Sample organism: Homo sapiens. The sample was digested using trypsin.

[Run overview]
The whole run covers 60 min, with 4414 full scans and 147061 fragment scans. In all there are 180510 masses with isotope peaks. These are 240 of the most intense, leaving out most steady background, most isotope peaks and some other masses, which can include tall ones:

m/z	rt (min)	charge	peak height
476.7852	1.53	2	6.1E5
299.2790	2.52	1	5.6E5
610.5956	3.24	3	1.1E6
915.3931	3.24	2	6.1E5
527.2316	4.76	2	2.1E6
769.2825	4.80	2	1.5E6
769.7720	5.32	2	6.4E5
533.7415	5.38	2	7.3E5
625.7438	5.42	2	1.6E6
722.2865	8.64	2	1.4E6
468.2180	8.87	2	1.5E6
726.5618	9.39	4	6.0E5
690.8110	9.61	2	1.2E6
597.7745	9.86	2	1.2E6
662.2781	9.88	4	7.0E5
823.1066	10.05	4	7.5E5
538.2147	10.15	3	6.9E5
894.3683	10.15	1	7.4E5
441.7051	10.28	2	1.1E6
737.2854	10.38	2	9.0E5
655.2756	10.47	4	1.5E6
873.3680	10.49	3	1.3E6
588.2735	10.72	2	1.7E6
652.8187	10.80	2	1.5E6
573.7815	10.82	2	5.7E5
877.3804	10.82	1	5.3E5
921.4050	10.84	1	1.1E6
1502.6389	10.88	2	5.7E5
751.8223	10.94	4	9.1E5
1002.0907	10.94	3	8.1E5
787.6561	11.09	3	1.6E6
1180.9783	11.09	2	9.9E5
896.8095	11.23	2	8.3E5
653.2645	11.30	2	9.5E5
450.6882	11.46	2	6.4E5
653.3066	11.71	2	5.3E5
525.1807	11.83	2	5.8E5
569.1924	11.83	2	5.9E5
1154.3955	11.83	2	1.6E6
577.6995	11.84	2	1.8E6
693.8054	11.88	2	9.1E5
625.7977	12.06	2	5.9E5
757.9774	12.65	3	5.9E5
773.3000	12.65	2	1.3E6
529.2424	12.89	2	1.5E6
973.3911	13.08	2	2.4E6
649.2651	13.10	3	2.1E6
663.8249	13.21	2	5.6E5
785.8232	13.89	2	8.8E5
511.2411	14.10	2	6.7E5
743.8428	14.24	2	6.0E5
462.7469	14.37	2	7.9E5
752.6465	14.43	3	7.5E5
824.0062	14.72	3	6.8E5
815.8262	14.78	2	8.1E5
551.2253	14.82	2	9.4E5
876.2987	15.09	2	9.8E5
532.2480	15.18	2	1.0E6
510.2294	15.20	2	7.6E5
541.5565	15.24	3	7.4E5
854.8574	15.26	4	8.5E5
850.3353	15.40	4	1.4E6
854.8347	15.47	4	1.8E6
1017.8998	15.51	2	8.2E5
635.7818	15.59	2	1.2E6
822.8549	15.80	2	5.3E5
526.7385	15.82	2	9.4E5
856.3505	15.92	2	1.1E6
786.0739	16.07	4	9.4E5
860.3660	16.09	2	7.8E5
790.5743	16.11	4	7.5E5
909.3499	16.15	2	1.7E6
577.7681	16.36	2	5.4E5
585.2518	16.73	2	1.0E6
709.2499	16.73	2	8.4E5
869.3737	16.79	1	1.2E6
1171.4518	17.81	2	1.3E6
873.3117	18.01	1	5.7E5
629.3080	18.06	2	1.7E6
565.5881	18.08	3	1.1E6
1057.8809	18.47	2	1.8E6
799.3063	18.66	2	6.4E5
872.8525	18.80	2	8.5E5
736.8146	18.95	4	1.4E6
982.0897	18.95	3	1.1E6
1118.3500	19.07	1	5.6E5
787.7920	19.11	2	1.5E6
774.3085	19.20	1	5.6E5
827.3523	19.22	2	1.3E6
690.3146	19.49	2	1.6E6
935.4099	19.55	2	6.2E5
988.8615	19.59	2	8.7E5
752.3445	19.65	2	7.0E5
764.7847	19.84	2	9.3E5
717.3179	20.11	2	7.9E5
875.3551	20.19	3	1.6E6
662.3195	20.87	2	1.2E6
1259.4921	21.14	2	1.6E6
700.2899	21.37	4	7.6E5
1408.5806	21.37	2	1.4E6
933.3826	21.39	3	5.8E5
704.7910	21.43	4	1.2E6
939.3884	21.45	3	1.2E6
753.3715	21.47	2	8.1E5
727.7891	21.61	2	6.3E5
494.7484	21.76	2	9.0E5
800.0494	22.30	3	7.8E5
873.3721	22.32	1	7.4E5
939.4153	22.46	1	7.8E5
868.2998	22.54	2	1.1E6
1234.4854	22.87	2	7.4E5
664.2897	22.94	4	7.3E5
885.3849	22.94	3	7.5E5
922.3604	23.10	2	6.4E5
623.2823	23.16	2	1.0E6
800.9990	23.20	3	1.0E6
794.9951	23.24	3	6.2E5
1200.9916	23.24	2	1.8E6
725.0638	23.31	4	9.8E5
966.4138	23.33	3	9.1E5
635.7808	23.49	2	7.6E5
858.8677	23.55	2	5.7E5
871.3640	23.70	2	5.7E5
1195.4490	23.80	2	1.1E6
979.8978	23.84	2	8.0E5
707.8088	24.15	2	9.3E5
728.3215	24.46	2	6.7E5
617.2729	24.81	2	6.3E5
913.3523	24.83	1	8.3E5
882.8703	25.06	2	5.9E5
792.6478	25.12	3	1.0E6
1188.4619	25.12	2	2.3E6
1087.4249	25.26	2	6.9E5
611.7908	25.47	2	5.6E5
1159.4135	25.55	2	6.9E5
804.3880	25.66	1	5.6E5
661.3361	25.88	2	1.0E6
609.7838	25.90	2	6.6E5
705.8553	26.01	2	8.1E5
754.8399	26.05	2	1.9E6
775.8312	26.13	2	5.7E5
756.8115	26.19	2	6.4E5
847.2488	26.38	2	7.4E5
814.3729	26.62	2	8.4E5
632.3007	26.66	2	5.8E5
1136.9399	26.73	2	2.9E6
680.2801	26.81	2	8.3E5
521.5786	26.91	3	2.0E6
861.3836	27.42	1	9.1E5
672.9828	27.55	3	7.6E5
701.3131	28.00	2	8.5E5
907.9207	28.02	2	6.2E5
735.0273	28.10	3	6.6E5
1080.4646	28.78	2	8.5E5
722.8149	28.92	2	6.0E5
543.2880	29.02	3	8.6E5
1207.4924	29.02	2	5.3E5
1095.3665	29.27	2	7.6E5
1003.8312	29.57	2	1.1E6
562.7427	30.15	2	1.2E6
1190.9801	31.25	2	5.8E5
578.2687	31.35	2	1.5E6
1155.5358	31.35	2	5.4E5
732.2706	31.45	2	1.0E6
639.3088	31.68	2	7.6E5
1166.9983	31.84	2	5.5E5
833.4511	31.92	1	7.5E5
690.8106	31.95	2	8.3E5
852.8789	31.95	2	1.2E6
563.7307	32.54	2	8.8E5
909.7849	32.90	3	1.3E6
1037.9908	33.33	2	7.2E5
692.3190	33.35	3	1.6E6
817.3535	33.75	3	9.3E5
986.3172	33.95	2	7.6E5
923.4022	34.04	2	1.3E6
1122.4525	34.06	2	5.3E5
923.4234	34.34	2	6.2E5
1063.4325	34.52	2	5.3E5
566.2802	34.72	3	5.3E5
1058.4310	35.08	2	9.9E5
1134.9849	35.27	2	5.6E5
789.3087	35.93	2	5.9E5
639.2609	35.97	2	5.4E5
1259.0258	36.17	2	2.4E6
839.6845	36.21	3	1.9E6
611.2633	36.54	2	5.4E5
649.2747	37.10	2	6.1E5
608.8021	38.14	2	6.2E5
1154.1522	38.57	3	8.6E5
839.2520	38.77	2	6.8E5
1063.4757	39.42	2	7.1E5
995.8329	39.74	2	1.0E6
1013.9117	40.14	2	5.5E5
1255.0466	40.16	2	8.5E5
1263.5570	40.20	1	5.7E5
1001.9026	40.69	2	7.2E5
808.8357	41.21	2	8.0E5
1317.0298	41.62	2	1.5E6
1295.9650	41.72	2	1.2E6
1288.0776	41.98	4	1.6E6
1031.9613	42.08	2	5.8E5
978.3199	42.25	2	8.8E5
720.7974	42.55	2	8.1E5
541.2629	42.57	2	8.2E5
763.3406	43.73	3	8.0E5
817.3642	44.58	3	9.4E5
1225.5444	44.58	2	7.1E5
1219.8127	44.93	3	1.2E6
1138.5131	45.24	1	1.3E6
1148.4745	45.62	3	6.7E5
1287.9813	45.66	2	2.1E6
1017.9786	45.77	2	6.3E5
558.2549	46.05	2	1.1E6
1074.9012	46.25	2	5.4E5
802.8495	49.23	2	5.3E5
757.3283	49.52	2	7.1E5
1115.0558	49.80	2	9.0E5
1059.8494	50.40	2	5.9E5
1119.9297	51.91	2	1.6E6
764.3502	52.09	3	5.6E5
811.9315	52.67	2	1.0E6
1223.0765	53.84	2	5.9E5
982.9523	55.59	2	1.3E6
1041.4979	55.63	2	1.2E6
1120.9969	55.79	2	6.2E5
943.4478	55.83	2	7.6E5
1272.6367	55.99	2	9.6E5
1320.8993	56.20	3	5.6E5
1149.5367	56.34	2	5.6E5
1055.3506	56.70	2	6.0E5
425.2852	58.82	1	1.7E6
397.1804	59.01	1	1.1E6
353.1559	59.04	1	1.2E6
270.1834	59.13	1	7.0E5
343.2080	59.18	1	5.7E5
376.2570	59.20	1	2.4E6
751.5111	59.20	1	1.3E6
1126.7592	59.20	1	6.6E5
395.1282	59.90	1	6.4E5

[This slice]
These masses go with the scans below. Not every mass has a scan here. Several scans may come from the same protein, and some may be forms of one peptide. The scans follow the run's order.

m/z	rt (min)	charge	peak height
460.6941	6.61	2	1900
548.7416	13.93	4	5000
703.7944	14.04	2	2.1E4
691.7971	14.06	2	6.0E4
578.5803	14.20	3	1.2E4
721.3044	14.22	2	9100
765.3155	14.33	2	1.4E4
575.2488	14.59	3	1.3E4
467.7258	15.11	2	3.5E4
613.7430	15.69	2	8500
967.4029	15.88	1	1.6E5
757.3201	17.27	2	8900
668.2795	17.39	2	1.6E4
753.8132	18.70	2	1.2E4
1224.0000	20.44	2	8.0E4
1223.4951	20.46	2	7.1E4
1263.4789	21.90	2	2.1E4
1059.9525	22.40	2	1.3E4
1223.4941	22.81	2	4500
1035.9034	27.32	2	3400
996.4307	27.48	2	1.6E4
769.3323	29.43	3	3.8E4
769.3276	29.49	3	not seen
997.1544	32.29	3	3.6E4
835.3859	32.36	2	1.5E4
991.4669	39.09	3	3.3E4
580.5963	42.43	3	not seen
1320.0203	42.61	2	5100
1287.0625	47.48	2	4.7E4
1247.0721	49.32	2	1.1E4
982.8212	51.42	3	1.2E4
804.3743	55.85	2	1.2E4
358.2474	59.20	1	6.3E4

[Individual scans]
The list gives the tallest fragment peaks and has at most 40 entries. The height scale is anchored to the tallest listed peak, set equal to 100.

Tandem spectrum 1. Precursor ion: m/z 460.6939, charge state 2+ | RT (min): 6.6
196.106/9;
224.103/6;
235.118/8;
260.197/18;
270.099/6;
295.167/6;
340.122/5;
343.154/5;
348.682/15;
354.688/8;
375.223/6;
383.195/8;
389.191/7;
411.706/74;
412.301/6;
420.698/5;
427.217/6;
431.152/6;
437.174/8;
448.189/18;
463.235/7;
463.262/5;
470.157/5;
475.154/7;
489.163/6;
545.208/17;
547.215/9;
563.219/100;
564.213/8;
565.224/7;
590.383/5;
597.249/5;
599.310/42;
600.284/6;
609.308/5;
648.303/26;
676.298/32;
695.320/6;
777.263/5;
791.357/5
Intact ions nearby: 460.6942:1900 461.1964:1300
Ions assigned: 260.197 y2 +LK | 375.223 y3 +D | 599.310 y5 +HS | 348.682 y6++ +P | 383.195 y7-H3PO4++ | 224.103 b3-H3PO4 | 448.189 b5-H3PO4 | 563.219 b6-H3PO4 | 676.298 b7-H3PO4 | 411.706 precursor-H3PO4++ | 235.118 PH internal | 437.174 PHSD internal
Suggested sequence: GS[+79.9663]PHSDLK
Estimated probability: 99%

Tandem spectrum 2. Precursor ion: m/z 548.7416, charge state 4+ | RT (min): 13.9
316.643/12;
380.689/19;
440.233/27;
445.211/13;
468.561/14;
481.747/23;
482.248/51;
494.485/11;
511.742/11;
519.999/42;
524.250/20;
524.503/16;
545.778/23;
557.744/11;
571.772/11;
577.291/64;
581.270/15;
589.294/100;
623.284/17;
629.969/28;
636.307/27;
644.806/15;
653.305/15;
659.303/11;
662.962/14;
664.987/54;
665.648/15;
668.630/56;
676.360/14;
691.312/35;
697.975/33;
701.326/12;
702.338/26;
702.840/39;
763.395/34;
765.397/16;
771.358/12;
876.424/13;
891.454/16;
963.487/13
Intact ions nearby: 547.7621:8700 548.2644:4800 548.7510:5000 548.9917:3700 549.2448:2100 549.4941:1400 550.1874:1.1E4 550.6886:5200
Ions assigned: 440.233 y3 +HQR | 577.291 y4 +H | 676.360 y5 +V | 763.395 y6 +S | 891.454 y7 +Q | 481.747 y8++ +A | 545.778 y9++ +Q | 589.294 y10++ +S | 702.338 y12++ +PE | 468.561 y12+++ | 668.630 y16+++ | 644.806 y11-H2O++ | 691.312 b6-H3PO4 | 524.250 precursor-H3PO4++++ | 524.503 precursor-H3PO4++++ iso1 | 702.840 y12++ iso1
Suggested sequence: TSNRYS[+79.9663]PESQAQSVHHQR
Estimated probability: 75%
Lower-ranked matches: TS[+79.9663]NRYSPESQAQSVHHQR (15%); T[+79.9663]SNRYSPESQAQSVHHQR (5%)
Too few site-determining ions to place the modification firmly.

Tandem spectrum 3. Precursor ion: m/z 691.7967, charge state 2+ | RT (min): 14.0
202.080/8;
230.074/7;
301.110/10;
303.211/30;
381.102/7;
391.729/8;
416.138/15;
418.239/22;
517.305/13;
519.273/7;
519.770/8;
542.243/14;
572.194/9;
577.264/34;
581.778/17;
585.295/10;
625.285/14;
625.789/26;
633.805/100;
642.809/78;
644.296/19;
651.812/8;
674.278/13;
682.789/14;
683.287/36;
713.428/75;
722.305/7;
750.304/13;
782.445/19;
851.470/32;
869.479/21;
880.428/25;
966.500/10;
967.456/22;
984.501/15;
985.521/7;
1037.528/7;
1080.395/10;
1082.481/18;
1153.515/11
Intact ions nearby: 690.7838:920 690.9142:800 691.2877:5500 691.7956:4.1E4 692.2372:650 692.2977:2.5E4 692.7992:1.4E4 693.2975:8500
Ions assigned: 303.211 y2 +KR | 418.239 y3 +D | 517.305 y4 +V | 713.428 y6 +PV | 880.428 y7 +S[+79.9663] | 967.456 y8 +S | 1082.481 y9 +D | 1153.515 y10 +A | 577.264 y10++ | 230.074 b2 +DN | 301.110 b3 +A | 416.138 b4 +D | 1080.395 b10 | 782.445 y7-H3PO4 | 391.729 y7-H3PO4++ | 869.479 y8-H3PO4 | 984.501 y9-H3PO4 | 585.295 y11-H3PO4++ | 625.285 y11-H2O++ | 572.194 b6-H3PO4 | 202.080 a2 | 642.809 precursor-H3PO4++ | 682.789 precursor-H2O++ | 683.287 precursor-NH3++
Suggested sequence: DNADSS[+79.9663]PVVDKR
Estimated probability: 99%

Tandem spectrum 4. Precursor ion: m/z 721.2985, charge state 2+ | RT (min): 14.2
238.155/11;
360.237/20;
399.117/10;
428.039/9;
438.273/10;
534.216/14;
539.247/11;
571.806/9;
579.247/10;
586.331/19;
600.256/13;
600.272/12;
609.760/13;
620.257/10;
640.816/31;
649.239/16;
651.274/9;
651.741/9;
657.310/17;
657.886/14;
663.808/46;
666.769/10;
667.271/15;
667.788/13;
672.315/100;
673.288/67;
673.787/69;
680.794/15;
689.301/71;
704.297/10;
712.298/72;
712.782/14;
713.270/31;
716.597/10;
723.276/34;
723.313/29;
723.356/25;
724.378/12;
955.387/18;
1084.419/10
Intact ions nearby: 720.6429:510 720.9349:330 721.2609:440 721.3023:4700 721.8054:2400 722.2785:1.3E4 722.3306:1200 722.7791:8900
Ions assigned: 360.237 y3 +KGR | 586.331 y5 +PE | 955.387 y8 +DSS[+79.9663] | 1084.419 y9 +E | 534.216 y9-NH3++ | 672.315 precursor-H3PO4++ | 689.301 precursor-CH4SO++ | 712.298 precursor-H2O++ | 712.782 precursor-NH3++
Suggested sequence: M[+15.9949]PIEDSS[+79.9663]PEKGR
Estimated probability: 65%
Lower-ranked matches: M[+15.9949]PIEDS[+79.9663]SPEKGR (25%)
Too few site-determining ions to place the modification firmly.

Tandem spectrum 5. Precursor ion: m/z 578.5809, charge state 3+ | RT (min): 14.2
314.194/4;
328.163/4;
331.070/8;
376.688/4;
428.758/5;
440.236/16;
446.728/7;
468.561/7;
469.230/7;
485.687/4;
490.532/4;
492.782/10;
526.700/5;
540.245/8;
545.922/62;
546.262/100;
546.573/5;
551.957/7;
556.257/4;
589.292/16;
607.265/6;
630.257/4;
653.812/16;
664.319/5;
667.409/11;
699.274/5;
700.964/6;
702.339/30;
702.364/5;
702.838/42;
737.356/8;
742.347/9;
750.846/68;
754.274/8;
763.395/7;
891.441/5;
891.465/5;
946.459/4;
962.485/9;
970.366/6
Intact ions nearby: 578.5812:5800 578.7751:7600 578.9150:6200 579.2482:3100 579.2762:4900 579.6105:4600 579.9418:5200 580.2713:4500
Ions assigned: 440.236 y3 +HQR | 763.395 y6 +SVH | 891.465 y7 +Q | 962.485 y8 +A | 589.292 y10++ +SQ | 653.812 y11++ +E | 702.339 y12++ +P | 468.561 y12+++ | 331.070 b2 +YS[+79.9663] | 545.922 precursor-H3PO4+++ | 328.163 QAQ internal | 546.262 precursor-H3PO4+++ iso1 | 702.838 y12++ iso1
Suggested sequence: YS[+79.9663]PESQAQSVHHQR
Estimated probability: 80%
Lower-ranked matches: Y[+79.9663]SPESQAQSVHHQR (20%)
Too few site-determining ions to place the modification firmly.

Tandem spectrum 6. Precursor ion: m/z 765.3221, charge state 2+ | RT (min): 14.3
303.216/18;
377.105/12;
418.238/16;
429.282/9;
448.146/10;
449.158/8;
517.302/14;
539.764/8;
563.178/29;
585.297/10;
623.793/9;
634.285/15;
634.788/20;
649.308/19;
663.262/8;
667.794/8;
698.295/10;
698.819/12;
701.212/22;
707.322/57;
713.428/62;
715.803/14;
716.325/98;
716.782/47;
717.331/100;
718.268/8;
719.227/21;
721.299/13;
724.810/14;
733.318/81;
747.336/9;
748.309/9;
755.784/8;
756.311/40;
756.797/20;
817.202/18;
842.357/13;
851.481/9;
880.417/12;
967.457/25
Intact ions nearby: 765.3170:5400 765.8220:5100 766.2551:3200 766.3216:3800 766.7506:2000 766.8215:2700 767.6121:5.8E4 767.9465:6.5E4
Relative to scan 3, this peptide measures about 147.05 Da heavier. Recurring here: scan 3's y2, y3, y4, y6, y7 and y8. Moved by the same mass: that scan's b4 to 563.178 (b5 here).
Ions assigned: 303.216 y2 +KR | 418.238 y3 +D | 517.302 y4 +V | 713.428 y6 +PV | 880.417 y7 +S[+79.9663] | 967.457 y8 +S | 634.285 y11++ +NAD | 377.105 b3 +M[+15.9949]DN | 448.146 b4 +A | 563.178 b5 +D | 817.202 b7 +SS[+79.9663] | 585.297 y11-H3PO4++ | 719.227 b7-H3PO4 | 716.325 precursor-H3PO4++ | 733.318 precursor-CH4SO++ | 756.311 precursor-H2O++ | 756.797 precursor-NH3++ | 634.788 y11++ iso1
Suggested sequence: M[+15.9949]DNADSS[+79.9663]PVVDKR
Estimated probability: 95%
Lower-ranked matches: M[+15.9949]DNADS[+79.9663]SPVVDKR (5%)
Too few site-determining ions to place the modification firmly.

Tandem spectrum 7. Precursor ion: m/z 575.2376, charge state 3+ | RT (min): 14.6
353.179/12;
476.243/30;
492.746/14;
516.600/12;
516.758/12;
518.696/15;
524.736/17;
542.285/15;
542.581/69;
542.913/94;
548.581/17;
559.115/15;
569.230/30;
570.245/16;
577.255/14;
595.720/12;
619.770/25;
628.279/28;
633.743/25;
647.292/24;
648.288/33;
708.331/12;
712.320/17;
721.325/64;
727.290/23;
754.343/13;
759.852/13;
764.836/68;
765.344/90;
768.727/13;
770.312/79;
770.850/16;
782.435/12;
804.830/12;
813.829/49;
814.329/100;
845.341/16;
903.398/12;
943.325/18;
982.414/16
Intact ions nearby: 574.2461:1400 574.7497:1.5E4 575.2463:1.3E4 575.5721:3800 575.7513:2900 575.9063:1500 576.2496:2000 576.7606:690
Ions assigned: 647.292 y5 | 943.325 y7 +S[+79.9663]E | 633.743 y10++ +SVH | 770.312 y13++ +SVS | 813.829 y14++ +S | 845.341 y7-H3PO4 | 982.414 y8-H3PO4 | 628.279 y11-H3PO4++ | 721.325 y13-H3PO4++ | 764.836 y14-H3PO4++ | 804.830 y14-H2O++ | 353.179 b4-H2O | 542.581 precursor-H3PO4+++ | 569.230 precursor-H2O+++ | 542.913 precursor-H3PO4+++ iso1 | 765.344 y14-H3PO4++ iso1
Suggested sequence: PSSVSSVHS[+79.9663]EGDYHR
Estimated probability: 98%

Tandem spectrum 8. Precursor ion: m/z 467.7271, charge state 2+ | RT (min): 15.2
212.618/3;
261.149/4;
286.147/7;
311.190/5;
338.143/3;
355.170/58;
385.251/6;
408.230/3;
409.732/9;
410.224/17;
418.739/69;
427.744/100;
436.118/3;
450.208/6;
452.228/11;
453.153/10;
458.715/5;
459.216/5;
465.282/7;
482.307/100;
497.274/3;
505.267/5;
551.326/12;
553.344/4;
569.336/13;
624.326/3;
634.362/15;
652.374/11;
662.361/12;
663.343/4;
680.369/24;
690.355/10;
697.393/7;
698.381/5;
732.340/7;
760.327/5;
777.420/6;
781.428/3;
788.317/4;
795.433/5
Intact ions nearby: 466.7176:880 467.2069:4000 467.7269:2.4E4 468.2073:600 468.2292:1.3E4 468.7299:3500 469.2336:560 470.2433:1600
Ions assigned: 385.251 y3 +PIR | 482.307 y4 +P | 286.147 b2 +RE | 453.153 b3 +S[+79.9663] | 760.327 b6 +PPI | 465.282 y4-NH3 | 551.326 y5-H3PO4 | 680.369 y6-H3PO4 | 355.170 b3-H3PO4 | 436.118 b3-NH3 | 452.228 b4-H3PO4 | 662.361 b6-H3PO4 | 732.340 a6 | 418.739 precursor-H3PO4++ | 458.715 precursor-H2O++ | 459.216 precursor-NH3++
Suggested sequence: RES[+79.9663]PPIR
Estimated probability: 99%

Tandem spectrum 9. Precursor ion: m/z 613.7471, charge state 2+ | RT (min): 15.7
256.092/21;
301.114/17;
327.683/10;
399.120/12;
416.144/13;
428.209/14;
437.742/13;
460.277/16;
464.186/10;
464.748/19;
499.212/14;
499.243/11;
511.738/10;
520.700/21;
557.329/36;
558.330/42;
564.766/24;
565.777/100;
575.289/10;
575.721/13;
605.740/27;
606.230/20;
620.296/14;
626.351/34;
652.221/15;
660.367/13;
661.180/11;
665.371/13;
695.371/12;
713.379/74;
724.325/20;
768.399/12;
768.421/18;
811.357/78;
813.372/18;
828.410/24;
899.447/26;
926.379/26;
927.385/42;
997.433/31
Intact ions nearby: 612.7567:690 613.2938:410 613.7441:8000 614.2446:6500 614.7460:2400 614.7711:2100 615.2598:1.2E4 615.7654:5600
Against scan 3, the neutral mass is about 156.10 Da lighter. Recurring here: that scan's b3 and b4. Shifted by that mass: that scan's y6 to 557.329 (y5 here), y7 to 724.325 (y6 here), y8 to 811.357 (y7 here), y9 to 926.379 (y8 here), y10 to 997.433 (y9 here).
Ions assigned: 460.277 y4 | 557.329 y5 +P | 724.325 y6 +S[+79.9663] | 811.357 y7 +S | 926.379 y8 +D | 997.433 y9 +A | 499.212 y9++ | 301.114 b3 +DNA | 416.144 b4 +D | 626.351 y6-H3PO4 | 713.379 y7-H3PO4 | 828.410 y8-H3PO4 | 899.447 y9-H3PO4 | 399.120 b4-NH3 | 564.766 precursor-H3PO4++
Suggested sequence: DNADSS[+79.9663]PVVDK
Estimated probability: 99%

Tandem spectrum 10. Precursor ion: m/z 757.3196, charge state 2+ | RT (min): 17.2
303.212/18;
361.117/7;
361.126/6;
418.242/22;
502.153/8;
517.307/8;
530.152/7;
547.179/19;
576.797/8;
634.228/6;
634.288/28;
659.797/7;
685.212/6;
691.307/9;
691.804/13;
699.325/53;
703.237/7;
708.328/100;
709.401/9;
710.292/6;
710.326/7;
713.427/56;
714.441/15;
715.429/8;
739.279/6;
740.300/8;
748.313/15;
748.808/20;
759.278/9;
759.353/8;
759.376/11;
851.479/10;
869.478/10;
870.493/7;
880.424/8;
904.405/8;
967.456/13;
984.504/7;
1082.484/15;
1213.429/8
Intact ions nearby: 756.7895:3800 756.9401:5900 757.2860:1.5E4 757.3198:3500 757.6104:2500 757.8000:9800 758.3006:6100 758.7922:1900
Compared with scan 6, this peptide measures about 16.00 Da lighter. Recurring here: scan 6's y2, y3, y4, y6, y7, y8 and y11++. Moved by the same mass: scan 6's b5 to 547.179.
Ions assigned: 303.212 y2 +KR | 418.242 y3 +D | 517.307 y4 +V | 713.427 y6 +PV | 880.424 y7 +S[+79.9663] | 967.456 y8 +S | 1082.484 y9 +D | 634.288 y11++ +NA | 691.804 y12++ +D | 361.117 b3 +MDN | 547.179 b5 +AD | 869.478 y8-H3PO4 | 984.504 y9-H3PO4 | 530.152 b5-NH3 | 703.237 b7-H3PO4 | 708.328 precursor-H3PO4++ | 748.313 precursor-H2O++ | 748.808 precursor-NH3++
Suggested sequence: MDNADSS[+79.9663]PVVDKR
Estimated probability: 99%

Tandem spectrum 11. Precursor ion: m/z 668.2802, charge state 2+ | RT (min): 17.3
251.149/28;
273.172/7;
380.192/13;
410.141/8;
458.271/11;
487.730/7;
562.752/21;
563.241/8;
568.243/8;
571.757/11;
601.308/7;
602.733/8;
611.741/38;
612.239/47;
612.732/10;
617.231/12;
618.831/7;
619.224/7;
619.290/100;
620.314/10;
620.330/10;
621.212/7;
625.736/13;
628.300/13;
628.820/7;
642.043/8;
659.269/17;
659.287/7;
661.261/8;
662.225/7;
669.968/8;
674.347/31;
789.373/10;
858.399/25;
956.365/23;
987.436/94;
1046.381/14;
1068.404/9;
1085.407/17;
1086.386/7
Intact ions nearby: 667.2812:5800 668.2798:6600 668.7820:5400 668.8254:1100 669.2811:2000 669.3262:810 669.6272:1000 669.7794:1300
Ions assigned: 458.271 y4 | 674.347 y6 +SE | 789.373 y7 +D | 956.365 y8 +S[+79.9663] | 1085.407 y9 +E | 611.741 y10++ +H | 251.149 b2 +LH | 380.192 b3 +E | 662.225 b5 +S[+79.9663]D | 858.399 y8-H3PO4 | 987.436 y9-H3PO4 | 1068.404 y9-NH3 | 562.752 y10-H3PO4++ | 602.733 y10-H2O++ | 1046.381 b9-H2O | 619.290 precursor-H3PO4++ | 659.269 precursor-H2O++ | 612.239 y10++ iso1
Suggested sequence: LHES[+79.9663]DSESVPR
Estimated probability: 99%

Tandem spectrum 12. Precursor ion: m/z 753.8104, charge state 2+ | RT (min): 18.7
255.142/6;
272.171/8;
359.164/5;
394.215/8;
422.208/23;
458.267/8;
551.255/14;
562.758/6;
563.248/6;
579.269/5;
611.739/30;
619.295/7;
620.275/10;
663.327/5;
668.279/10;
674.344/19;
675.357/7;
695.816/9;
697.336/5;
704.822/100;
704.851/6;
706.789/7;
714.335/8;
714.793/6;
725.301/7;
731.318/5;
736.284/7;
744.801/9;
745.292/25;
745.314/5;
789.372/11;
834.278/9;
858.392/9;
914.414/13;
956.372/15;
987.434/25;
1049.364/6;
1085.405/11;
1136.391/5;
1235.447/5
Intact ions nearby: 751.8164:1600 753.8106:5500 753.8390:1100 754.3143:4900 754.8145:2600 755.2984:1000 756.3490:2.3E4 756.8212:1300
Against scan 11, the neutral mass is about 171.06 Da heavier. The peaks in common include that scan's y4, y6, y7, y8, y9 and y10++. Shifted by that mass: scan 11's b2 to 422.208 (b4 here), b3 to 551.255 (b5 here).
Ions assigned: 272.171 y2 +PR | 458.267 y4 +SV | 674.344 y6 +SE | 789.372 y7 +D | 956.372 y8 +S[+79.9663] | 1085.405 y9 +E | 611.739 y10++ +H | 668.279 y11++ +L | 725.301 y12++ +N | 422.208 b4 | 551.255 b5 +E | 1049.364 b9 | 1136.391 b10 +S | 1235.447 b11 +V | 255.142 y2-NH3 | 858.392 y8-H3PO4 | 987.434 y9-H3PO4 | 562.758 y10-H3PO4++ | 619.295 y11-H3PO4++ | 620.275 b6-H3PO4 | 394.215 a4 | 704.822 precursor-H3PO4++ | 744.801 precursor-H2O++ | 745.292 precursor-NH3++
Suggested sequence: GNLHES[+79.9663]DSESVPR
Estimated probability: 99%

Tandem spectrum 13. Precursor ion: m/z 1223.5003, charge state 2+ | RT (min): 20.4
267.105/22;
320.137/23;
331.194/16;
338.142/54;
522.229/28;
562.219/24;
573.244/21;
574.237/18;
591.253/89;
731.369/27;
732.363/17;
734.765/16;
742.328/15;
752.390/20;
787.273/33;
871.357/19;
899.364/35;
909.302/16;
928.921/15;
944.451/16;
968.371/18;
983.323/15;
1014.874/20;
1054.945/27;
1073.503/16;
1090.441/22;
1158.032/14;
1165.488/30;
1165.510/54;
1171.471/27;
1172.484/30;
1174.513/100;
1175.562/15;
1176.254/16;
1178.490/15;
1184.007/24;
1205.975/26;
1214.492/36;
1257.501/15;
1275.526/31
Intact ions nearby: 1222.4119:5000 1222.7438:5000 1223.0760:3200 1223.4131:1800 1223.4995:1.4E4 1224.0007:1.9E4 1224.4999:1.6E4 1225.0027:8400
Ions assigned: 331.194 y3 +PSK | 731.369 y7 | 1178.490 y11 | 1275.526 y12 +P | 1054.945 y20++ | 1090.441 y21++ +A | 267.105 b2 +HE | 338.142 b3 +A | 522.229 b5 +PS | 899.364 b8 +S[+79.9663]PI | 1171.471 b11 +SGQ | 1014.874 b19++ | 1257.501 y12-H2O | 320.137 b3-H2O | 591.253 b6-H3PO4 | 968.371 b9-H2O | 1073.503 b11-H3PO4 | 1174.513 precursor-H3PO4++ | 1214.492 precursor-H2O++ | 1172.484 b11 iso1
Suggested sequence: HEAPSS[+79.9663]PISGQPC[+57.0215]GDDQNASPSK
Estimated probability: 85%

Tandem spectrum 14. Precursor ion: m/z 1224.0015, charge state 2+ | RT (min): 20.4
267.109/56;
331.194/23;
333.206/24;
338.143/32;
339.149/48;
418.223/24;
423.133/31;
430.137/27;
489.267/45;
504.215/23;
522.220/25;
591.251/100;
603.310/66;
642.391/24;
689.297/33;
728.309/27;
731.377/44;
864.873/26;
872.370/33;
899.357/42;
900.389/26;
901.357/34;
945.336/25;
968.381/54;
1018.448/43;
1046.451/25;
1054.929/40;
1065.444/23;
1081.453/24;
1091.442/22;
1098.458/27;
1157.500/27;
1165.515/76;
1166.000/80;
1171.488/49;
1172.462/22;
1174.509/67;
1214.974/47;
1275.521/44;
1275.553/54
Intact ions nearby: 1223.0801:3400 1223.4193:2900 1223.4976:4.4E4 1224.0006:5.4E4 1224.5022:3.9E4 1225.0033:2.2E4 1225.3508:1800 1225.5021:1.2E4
Ions assigned: 331.194 y3 +PSK | 418.223 y4 +S | 489.267 y5 +A | 603.310 y6 +N | 731.377 y7 +Q | 1018.448 y10 +GDD | 1275.521 y12 +PC[+57.0215] | 1054.929 y20++ | 267.109 b2 +HE | 338.143 b3 +A | 899.357 b8 | 1171.488 b11 +SGQ | 1081.453 y21-H2O++ | 504.215 b5-H2O | 591.251 b6-H3PO4 | 968.381 b9-H2O | 1174.509 precursor-H3PO4++ | 1214.974 precursor-NH3++ | 430.137 PC[+57.0215]GD internal
Suggested sequence: HEAPSS[+79.9663]PISGQPC[+57.0215]GDDQNASPSK as its M+1 isotope
Estimated probability: 65%
Lower-ranked matches: HEAPS[+79.9663]SPISGQPC[+57.0215]GDDQNASPSK as its M+1 isotope (30%)
Too few site-determining ions to place the modification firmly.

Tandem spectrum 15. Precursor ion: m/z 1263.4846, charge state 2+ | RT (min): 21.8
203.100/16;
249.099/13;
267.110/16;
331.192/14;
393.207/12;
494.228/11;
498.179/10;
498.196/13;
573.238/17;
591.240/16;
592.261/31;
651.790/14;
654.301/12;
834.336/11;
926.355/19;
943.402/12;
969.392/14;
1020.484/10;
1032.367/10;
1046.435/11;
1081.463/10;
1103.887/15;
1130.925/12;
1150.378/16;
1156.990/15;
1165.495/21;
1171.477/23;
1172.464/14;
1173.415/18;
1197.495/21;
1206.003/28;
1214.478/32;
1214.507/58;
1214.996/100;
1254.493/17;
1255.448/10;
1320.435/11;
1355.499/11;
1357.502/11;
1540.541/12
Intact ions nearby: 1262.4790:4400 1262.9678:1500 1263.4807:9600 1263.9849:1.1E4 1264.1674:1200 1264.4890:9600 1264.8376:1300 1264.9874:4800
Ions assigned: 331.192 y3 +PSK | 498.196 y4 +S[+79.9663] | 926.355 y8 | 1355.499 y12 | 267.110 b2 +HE | 1171.477 b11 | 943.402 y9-H3PO4 | 1081.463 y21-H3PO4++ | 249.099 b2-H2O | 1214.507 precursor-H3PO4++ | 1254.493 precursor-H2O++
Suggested sequence: HEAPSS[+79.9663]PISGQPC[+57.0215]GDDQNAS[+79.9663]PSK
Estimated probability: 45%
Lower-ranked matches: HEAPS[+79.9663]SPISGQPC[+57.0215]GDDQNAS[+79.9663]PSK (25%); HEAPSSPIS[+79.9663]GQPC[+57.0215]GDDQNAS[+79.9663]PSK (15%)
Too few site-determining ions to place the modification firmly.

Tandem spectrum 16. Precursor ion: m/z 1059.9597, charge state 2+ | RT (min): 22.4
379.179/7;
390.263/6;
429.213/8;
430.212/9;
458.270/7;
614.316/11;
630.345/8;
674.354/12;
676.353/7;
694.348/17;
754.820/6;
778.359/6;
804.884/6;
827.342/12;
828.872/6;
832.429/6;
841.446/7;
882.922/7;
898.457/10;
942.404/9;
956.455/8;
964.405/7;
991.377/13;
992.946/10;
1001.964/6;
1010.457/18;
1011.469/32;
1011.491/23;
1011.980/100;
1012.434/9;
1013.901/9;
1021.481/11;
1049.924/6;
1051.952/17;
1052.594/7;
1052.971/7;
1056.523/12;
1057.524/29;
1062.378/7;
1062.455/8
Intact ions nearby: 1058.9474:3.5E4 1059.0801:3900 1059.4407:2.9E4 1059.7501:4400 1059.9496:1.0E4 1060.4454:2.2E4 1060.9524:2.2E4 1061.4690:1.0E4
Ions assigned: 458.270 y4 | 674.354 y6 +SE | 964.405 b17-NH3++
Suggested sequence: KEIQNGNLHES[+79.9663]DSESVPR
Estimated probability: 60%

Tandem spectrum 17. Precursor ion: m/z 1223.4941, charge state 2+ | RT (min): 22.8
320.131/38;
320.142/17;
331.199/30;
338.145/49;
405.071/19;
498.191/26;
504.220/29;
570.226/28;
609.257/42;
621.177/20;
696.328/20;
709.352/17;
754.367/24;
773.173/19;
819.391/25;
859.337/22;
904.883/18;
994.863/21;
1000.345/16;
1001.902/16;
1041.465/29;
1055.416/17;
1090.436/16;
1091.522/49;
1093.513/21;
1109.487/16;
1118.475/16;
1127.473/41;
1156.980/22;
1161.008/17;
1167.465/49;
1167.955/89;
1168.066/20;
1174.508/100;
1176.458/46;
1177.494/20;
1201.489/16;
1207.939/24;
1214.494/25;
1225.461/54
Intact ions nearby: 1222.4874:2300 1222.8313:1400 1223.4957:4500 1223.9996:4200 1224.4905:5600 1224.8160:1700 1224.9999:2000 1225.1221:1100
Same precursor as scan 13, but 2 min later. A modification may sit on another residue here, which would move the fragments between the two sites. The peaks in common include scan 13's b3, y3 and y21++.
Ions assigned: 331.199 y3 +PSK | 498.191 y4 +S[+79.9663] | 1090.436 y21++ | 338.145 b3 +HEA | 609.257 b6 +PSS | 819.391 b8 +PI | 1091.522 b11 +SGQ | 1041.465 y21-H3PO4++ | 320.131 b3-H2O | 504.220 b5-H2O | 1174.508 precursor-H3PO4++ | 1214.494 precursor-H2O++
Suggested sequence: HEAPSSPISGQPC[+57.0215]GDDQNAS[+79.9663]PSK
Estimated probability: 75%
Lower-ranked matches: HEAPSSPISGQPC[+57.0215]GDDQNASPS[+79.9663]K (10%); HEAPSSPIS[+79.9663]GQPC[+57.0215]GDDQNASPSK (5%)
Too few site-determining ions to place the modification firmly.

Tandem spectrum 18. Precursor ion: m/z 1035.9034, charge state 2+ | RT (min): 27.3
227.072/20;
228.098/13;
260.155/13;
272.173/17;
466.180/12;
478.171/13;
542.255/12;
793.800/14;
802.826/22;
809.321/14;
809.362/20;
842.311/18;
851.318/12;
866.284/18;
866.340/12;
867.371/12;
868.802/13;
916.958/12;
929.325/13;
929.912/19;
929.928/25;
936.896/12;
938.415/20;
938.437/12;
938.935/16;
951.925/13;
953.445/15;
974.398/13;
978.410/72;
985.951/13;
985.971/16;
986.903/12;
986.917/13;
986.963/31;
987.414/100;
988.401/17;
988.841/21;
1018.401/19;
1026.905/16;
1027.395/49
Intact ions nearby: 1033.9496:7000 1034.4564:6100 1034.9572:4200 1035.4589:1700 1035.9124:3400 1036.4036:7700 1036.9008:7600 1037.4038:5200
Ions assigned: 272.173 y2 +PR | 793.800 y13++ | 542.255 b5 | 851.318 y7-H2O | 842.311 y14-NH3++ | 986.917 precursor-H3PO4++ | 1026.905 precursor-H2O++ | 1027.395 precursor-NH3++
Suggested sequence: EIQNGNLHES[+79.9663]DSES[+79.9663]VPR
Estimated probability: 25%
Lower-ranked matches: EIQNGNLHES[+79.9663]DS[+79.9663]ESVPR (25%); EIQNGNLHESDS[+79.9663]ES[+79.9663]VPR (10%)
Too few site-determining ions to place the modification firmly.

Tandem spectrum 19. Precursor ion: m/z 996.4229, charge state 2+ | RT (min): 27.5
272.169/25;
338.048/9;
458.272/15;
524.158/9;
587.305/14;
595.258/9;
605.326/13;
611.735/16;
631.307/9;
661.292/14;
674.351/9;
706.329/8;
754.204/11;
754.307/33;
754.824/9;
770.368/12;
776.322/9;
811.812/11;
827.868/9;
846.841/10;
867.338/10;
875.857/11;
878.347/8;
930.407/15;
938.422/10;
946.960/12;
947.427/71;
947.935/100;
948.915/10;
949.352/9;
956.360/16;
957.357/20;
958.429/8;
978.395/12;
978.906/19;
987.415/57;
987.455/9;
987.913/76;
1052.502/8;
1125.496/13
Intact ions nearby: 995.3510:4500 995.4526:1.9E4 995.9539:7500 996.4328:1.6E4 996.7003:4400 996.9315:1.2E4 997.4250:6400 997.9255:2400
Ions assigned: 272.169 y2 +PR | 458.272 y4 +SV | 587.305 y5 +E | 754.307 y6 +S[+79.9663] | 956.360 y8 +SD | 611.735 y10++ +HE | 770.368 b7 | 987.455 y9-H3PO4 | 947.427 precursor-H3PO4++ | 987.415 precursor-H2O++ | 987.913 precursor-NH3++ | 947.935 precursor-H3PO4++ iso1
Suggested sequence: EIQN[+0.9840]GNLHESDS[+79.9663]ESVPR
Estimated probability: 40%
Lower-ranked matches: EIQNGNLHESDS[+79.9663]ESVPR as its M+1 isotope (25%); EIQNGN[+0.9840]LHESDS[+79.9663]ESVPR (15%)
The 1 Da shift has two readings: isotope or deamidation.

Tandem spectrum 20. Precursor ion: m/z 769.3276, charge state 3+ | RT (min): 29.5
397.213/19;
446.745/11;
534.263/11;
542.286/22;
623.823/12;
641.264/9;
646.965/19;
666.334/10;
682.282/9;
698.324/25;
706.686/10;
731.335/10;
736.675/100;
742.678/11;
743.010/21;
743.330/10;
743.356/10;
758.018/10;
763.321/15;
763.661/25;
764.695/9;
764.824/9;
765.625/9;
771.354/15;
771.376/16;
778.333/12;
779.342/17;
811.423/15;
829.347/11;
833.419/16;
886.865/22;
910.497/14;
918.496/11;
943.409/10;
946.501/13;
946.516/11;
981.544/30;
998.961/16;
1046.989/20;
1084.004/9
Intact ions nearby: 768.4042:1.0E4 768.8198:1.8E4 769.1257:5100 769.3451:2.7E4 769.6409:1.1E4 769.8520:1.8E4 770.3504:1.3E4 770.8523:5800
Ions assigned: 534.263 y4 | 778.333 y6 +ED | 833.419 b9 | 946.516 b10 +L | 542.286 b11++ +H | 764.824 b14++ +Y[+79.9663]SD | 829.347 b15++ +E | 886.865 b16++ +D | 943.409 b17++ +I | 698.324 b13-H2O++ | 736.675 precursor-H3PO4+++ | 763.321 precursor-H2O+++ | 763.661 precursor-NH3+++
Suggested sequence: SPPRPSPGGLHY[+79.9663]SDEDIC[+57.0215]NK
Estimated probability: 70%
Lower-ranked matches: SPPRPSPGGLHYS[+79.9663]DEDIC[+57.0215]NK (20%)
Too few site-determining ions to place the modification firmly.

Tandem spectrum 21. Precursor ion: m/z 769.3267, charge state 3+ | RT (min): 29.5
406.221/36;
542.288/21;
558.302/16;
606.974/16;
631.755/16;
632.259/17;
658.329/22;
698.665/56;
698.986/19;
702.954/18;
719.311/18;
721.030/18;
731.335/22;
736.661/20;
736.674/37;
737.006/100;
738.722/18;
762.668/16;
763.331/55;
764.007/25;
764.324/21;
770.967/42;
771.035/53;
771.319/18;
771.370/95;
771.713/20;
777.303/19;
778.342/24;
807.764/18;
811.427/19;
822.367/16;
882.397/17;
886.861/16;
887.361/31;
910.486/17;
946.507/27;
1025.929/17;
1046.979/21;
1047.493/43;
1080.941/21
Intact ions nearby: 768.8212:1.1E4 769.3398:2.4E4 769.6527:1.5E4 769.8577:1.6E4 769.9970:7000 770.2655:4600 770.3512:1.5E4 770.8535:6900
Ions assigned: 778.342 y6 | 946.507 b10 | 542.288 b11++ +H | 886.861 b16++ | 632.259 y5-NH3 | 631.755 y10-H3PO4++ | 658.329 b13-H3PO4++ | 736.674 precursor-H3PO4+++ | 763.331 precursor-H2O+++ | 887.361 b16++ iso1
Suggested sequence: SPPRPSPGGLHYS[+79.9663]DEDIC[+57.0215]NK
Estimated probability: 80%
Lower-ranked matches: SPPRPSPGGLHY[+79.9663]SDEDIC[+57.0215]NK (5%)
Too few site-determining ions to place the modification firmly.

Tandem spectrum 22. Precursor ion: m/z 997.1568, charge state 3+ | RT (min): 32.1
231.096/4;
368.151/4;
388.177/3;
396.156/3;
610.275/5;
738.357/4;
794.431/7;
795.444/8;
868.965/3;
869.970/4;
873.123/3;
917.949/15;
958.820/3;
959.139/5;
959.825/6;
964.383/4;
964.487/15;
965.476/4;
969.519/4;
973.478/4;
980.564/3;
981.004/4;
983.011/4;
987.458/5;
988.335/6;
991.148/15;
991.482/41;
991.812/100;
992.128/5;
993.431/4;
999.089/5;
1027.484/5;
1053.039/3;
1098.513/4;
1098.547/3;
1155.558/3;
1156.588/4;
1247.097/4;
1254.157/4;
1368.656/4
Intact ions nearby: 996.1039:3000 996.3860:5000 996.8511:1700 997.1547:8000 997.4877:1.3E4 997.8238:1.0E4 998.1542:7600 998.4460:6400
Ions assigned: 794.431 y7 | 917.949 y16++ | 1053.039 y19++ +AAK | 1155.558 b10 | 965.476 b17++ | 1098.513 b19++ +VS[+79.9663] | 868.965 y16-H3PO4++ | 973.478 y17-NH3++ | 1254.157 y23-H3PO4++ | 368.151 b3-NH3 | 610.275 b5-NH3 | 964.487 precursor-H3PO4+++ | 991.148 precursor-H2O+++ | 991.482 precursor-NH3+++ | 991.812 precursor-NH3+++ iso1
Suggested sequence: QQQLEEEAAKPPEPEKPVS[+79.9663]PPPVEQK
Estimated probability: 60%

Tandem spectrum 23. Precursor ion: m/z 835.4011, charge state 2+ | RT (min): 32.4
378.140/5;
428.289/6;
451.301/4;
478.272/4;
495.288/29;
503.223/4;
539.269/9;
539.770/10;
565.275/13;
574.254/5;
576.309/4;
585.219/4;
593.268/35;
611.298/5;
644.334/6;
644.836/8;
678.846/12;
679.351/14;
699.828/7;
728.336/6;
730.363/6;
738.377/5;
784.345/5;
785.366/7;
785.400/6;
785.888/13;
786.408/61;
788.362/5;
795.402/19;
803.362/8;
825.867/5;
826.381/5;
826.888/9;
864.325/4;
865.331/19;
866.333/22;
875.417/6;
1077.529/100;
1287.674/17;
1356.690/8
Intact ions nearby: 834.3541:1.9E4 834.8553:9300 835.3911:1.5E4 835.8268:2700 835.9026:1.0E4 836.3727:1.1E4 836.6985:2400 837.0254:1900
Ions assigned: 738.377 y6 | 795.402 y7 +G | 1077.529 y10 +PGQ | 539.269 y10++ | 1287.674 y12 +PI | 644.334 y12++ | 593.268 b5 | 875.417 b8 +PGQ | 1356.690 y13-H3PO4 | 678.846 y13-H3PO4++ | 495.288 b5-H3PO4 | 565.275 a5 | 786.408 precursor-H3PO4++ | 826.381 precursor-H2O++ | 826.888 precursor-NH3++ | 378.140 S[+79.9663]PI internal | 503.223 PGQGY internal | 539.770 y10++ iso1 | 644.836 y12++ iso1 | 679.351 y13-H3PO4++ iso1
Suggested sequence: SKS[+79.9663]PIPGQGYLGTER
Estimated probability: 70%

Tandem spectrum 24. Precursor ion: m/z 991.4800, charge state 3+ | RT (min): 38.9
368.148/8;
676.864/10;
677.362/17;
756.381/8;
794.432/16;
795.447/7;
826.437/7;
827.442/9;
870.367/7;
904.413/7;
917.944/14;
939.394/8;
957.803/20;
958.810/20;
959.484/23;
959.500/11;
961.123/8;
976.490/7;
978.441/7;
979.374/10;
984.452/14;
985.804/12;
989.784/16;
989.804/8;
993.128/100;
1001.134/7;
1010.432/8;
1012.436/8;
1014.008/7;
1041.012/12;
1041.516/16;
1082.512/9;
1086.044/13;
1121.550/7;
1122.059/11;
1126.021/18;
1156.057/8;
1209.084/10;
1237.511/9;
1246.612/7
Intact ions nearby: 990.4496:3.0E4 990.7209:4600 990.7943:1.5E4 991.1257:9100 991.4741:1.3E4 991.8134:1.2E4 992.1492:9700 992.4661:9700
Ions assigned: 794.432 y7 | 917.944 y16++ | 368.148 b3 +[-17.0265]-QQQ | 939.394 b8 | 1010.432 b9 +A | 958.810 precursor-H3PO4+++ | 985.804 precursor-NH3+++
Suggested sequence: [-17.0265]-QQQLEEEAAKPPEPEKPVS[+79.9663]PPPVEQK
Estimated probability: 60%

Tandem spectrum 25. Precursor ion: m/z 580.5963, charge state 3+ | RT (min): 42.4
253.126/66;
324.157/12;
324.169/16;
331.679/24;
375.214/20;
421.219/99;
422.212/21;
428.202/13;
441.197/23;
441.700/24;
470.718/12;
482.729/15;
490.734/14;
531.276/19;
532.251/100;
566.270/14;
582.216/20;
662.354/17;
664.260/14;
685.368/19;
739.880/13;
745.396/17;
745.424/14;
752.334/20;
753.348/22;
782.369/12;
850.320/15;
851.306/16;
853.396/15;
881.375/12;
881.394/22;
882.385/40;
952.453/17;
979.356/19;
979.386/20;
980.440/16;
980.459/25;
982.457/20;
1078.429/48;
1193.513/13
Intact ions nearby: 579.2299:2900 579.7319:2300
Ions assigned: 253.126 y2 +PH | 324.169 y3 +A | 421.219 y4 +P | 662.354 y6 +LQ | 331.679 y6++ | 850.320 b6 | 979.356 b7 +E | 1078.429 b8 +V | 532.251 y5-NH3 | 566.270 b5-H3PO4 | 752.334 b6-H3PO4 | 881.394 b7-H3PO4 | 441.197 b7-H3PO4++ | 980.459 b8-H3PO4 | 490.734 b8-H3PO4++ | 441.700 b7-H3PO4++ iso1
Suggested sequence: S[+79.9663]PNREWEVLQPAPH
Estimated probability: 99%

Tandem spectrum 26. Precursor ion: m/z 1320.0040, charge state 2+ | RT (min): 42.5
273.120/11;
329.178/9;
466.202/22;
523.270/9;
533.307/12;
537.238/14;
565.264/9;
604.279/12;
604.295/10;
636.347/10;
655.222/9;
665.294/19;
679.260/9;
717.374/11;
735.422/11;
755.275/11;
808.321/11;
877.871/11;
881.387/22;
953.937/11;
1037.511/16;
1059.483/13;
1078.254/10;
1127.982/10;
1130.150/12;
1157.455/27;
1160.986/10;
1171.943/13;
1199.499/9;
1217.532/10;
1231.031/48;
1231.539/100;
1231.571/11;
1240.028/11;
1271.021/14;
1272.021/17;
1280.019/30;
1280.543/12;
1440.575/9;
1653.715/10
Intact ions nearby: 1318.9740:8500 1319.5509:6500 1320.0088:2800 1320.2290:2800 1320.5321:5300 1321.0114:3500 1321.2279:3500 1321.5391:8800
Ions assigned: 604.295 y6 | 717.374 y7 +L | 466.202 b4 | 537.238 b5 +A | 665.294 b6 +Q | 329.178 y3-H2O | 881.387 b8-H3PO4 | 1271.021 precursor-H3PO4++
Suggested sequence: VHNDAQS[+79.9663]FDY[+79.9663]DHDAFLGAEEAK
Estimated probability: 90%

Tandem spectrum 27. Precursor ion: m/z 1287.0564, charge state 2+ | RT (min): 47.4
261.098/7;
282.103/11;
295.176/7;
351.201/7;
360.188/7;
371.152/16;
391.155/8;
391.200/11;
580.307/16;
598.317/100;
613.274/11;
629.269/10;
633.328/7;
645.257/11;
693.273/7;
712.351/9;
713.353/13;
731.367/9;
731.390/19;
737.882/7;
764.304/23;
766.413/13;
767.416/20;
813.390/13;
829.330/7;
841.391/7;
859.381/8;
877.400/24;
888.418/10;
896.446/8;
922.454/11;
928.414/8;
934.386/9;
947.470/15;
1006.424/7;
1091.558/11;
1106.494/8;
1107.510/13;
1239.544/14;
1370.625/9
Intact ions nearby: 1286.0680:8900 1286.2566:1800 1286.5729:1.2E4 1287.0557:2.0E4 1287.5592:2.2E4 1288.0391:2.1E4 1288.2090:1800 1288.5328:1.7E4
Ions assigned: 598.317 y5 | 766.413 y7 +PA | 693.273 b6 | 764.304 b7 +A | 877.400 b8 +I | 1006.424 b9 +E | 580.307 y5-H2O | 922.454 y9-H3PO4 | 629.269 y12-H3PO4++ | 1370.625 y13-H3PO4 | 859.381 b8-H2O
Suggested sequence: YETPSDAIEVIS[+79.9663]PASS[+79.9663]PAPPQEK
Estimated probability: 75%
Lower-ranked matches: YETPSDAIEVIS[+79.9663]PAS[+79.9663]SPAPPQEK (15%)
Too few site-determining ions to place the modification firmly.

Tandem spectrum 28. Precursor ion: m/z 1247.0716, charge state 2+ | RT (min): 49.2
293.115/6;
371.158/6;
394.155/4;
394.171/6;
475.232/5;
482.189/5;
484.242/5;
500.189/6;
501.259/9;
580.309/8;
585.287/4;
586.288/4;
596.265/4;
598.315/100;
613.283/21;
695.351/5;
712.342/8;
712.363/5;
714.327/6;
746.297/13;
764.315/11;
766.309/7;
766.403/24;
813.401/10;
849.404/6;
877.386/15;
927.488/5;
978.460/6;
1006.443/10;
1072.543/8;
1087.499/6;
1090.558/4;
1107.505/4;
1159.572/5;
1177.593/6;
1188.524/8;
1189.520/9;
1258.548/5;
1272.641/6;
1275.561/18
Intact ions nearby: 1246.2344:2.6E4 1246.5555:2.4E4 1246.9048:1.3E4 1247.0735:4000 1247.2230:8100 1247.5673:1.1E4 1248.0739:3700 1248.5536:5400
Ions assigned: 501.259 y4 | 598.315 y5 +P | 766.403 y7 +PA | 1188.524 y11 | 1275.561 y12 +S | 293.115 b2 +YE | 394.155 b3 +T | 764.315 b7 | 877.386 b8 +I | 1006.443 b9 +E | 484.242 y4-NH3 | 580.309 y5-H2O | 1090.558 y11-H3PO4 | 1177.593 y12-H3PO4 | 1258.548 y12-NH3 | 746.297 b7-H2O | 1087.499 b10-H2O | 613.283 PSDAIE internal | 1189.520 y11 iso1
Suggested sequence: YETPSDAIEVISPASS[+79.9663]PAPPQEK
Estimated probability: 75%
Lower-ranked matches: YETPSDAIEVISPAS[+79.9663]SPAPPQEK (15%)
Too few site-determining ions to place the modification firmly.

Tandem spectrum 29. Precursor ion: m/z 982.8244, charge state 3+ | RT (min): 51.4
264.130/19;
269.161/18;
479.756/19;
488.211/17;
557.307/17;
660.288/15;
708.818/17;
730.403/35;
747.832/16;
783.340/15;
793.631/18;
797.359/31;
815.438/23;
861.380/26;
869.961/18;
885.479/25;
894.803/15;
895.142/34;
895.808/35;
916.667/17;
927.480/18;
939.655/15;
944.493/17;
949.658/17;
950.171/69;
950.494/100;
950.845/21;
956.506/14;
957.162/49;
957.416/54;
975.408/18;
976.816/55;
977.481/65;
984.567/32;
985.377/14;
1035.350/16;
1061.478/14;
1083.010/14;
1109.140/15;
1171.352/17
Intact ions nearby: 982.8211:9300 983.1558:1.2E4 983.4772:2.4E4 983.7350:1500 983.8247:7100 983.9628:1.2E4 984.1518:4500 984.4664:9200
Ions assigned: 557.307 y5 | 885.479 y8 +TNL | 730.403 y13++ | 984.567 y18++ | 894.803 y23+++ | 660.288 b10++ | 708.818 b11++ +P | 861.380 b14++ +APH | 869.961 y16-NH3++ | 950.171 precursor-H3PO4+++ | 976.816 precursor-H2O+++ | 895.142 y23+++ iso1
Suggested sequence: S[+79.9663]PNREWEVLQPAPHQVITNLPEGVR
Estimated probability: 90%

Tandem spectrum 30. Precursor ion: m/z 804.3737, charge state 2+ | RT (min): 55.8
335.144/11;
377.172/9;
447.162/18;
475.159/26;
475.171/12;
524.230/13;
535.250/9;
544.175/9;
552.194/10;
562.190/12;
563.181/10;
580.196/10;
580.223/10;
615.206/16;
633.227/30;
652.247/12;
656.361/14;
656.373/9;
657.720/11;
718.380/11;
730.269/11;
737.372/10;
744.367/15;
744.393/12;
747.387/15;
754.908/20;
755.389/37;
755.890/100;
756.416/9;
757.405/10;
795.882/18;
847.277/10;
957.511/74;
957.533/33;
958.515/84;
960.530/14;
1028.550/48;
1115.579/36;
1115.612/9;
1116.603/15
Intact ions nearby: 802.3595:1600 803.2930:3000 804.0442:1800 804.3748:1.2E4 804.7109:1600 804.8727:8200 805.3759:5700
Ions assigned: 335.144 y2 +C[+57.0215]R | 957.511 y8 | 1028.550 y9 +A | 1115.579 y10 +S | 580.196 b5 | 475.159 b4-H2O | 562.190 b5-H2O | 633.227 b6-H2O | 730.269 b7-H2O | 755.389 precursor-H3PO4++ | 958.515 y8 iso1
Suggested sequence: ES[+79.9663]PVSAPLEGLIC[+57.0215]R
Estimated probability: 90%

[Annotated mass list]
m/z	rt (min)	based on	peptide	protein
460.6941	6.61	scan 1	GS[+79.9663]PHSDLK	NCOR1
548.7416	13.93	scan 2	TSNRYS[+79.9663]PESQAQSVHHQR (site uncertain)	NCOR1
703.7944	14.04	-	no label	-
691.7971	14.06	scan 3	DNADSS[+79.9663]PVVDKR	KTN1
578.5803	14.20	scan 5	YS[+79.9663]PESQAQSVHHQR (site uncertain)	NCOR1
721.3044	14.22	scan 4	M[+15.9949]PIEDSS[+79.9663]PEKGR (site uncertain)	NCOR1
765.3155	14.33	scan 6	M[+15.9949]DNADSS[+79.9663]PVVDKR (site uncertain)	KTN1
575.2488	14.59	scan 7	PSSVSSVHS[+79.9663]EGDYHR	NCOR1
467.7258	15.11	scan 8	RES[+79.9663]PPIR	NCOR1
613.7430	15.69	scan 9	DNADSS[+79.9663]PVVDK	KTN1
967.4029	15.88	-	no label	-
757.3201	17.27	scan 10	MDNADSS[+79.9663]PVVDKR	KTN1
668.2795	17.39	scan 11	LHES[+79.9663]DSESVPR	KTN1
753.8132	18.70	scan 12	GNLHES[+79.9663]DSESVPR	KTN1
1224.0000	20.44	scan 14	HEAPSS[+79.9663]PISGQPC[+57.0215]GDDQNASPSK as its M+1 isotope (site uncertain)	NCOR1
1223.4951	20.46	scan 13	HEAPSS[+79.9663]PISGQPC[+57.0215]GDDQNASPSK	NCOR1
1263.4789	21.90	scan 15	HEAPSS[+79.9663]PISGQPC[+57.0215]GDDQNAS[+79.9663]PSK (site uncertain)	NCOR1
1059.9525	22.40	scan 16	KEIQNGNLHES[+79.9663]DSESVPR (uncertain)	KTN1, if the peptide is right
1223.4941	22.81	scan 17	HEAPSSPISGQPC[+57.0215]GDDQNAS[+79.9663]PSK (site uncertain)	NCOR1
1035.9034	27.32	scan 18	EIQNGNLHES[+79.9663]DSES[+79.9663]VPR (only a guess)	KTN1, if the peptide is right
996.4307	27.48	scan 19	EIQN[+0.9840]GNLHESDS[+79.9663]ESVPR (only a guess)	KTN1, if the peptide is right
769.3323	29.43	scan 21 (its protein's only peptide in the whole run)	SPPRPSPGGLHYS[+79.9663]DEDIC[+57.0215]NK (site uncertain)	SDK1 (rests on one peptide)
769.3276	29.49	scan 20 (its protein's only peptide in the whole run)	SPPRPSPGGLHY[+79.9663]SDEDIC[+57.0215]NK (site uncertain)	SDK1 (rests on one peptide)
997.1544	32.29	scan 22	QQQLEEEAAKPPEPEKPVS[+79.9663]PPPVEQK (uncertain)	NCOR1, if the peptide is right
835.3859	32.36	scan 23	SKS[+79.9663]PIPGQGYLGTER (uncertain)	NCOR1, if the peptide is right
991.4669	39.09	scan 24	[-17.0265]-QQQLEEEAAKPPEPEKPVS[+79.9663]PPPVEQK (uncertain)	NCOR1, if the peptide is right
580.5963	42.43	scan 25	S[+79.9663]PNREWEVLQPAPH	NCOR1
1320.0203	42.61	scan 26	VHNDAQS[+79.9663]FDY[+79.9663]DHDAFLGAEEAK	CALU (or a close relative)
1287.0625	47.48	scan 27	YETPSDAIEVIS[+79.9663]PASS[+79.9663]PAPPQEK (site uncertain)	NCOR1
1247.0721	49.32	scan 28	YETPSDAIEVISPASS[+79.9663]PAPPQEK (site uncertain)	NCOR1
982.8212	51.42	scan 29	S[+79.9663]PNREWEVLQPAPHQVITNLPEGVR	NCOR1
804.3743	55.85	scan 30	ES[+79.9663]PVSAPLEGLIC[+57.0215]R	NCOR1
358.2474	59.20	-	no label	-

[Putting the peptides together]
- Scans 1, 2, 4, 5, 7, 8, 13, 14, 15, 17, 25, 27, 28, 29 and 30: 11 peptides of Nuclear receptor corepressor 1 (NCOR1, O75376). These scans cover residues 153-175, 999-1023, 1190-1201, 1262-1275, 1280-1287, 1320-1326, 1966-1988, 2097-2114 and 2350-2364 of its 2440 residues. Scans 22, 23 and 24 may belong here too.
- Scans 3, 6, 9, 10, 11 and 12: 5 peptides of Kinectin (KTN1, Q86UP2). These scans cover residues 70-82 and 237-249 of its 1357 residues. Scans 16, 18 and 19 may belong here too.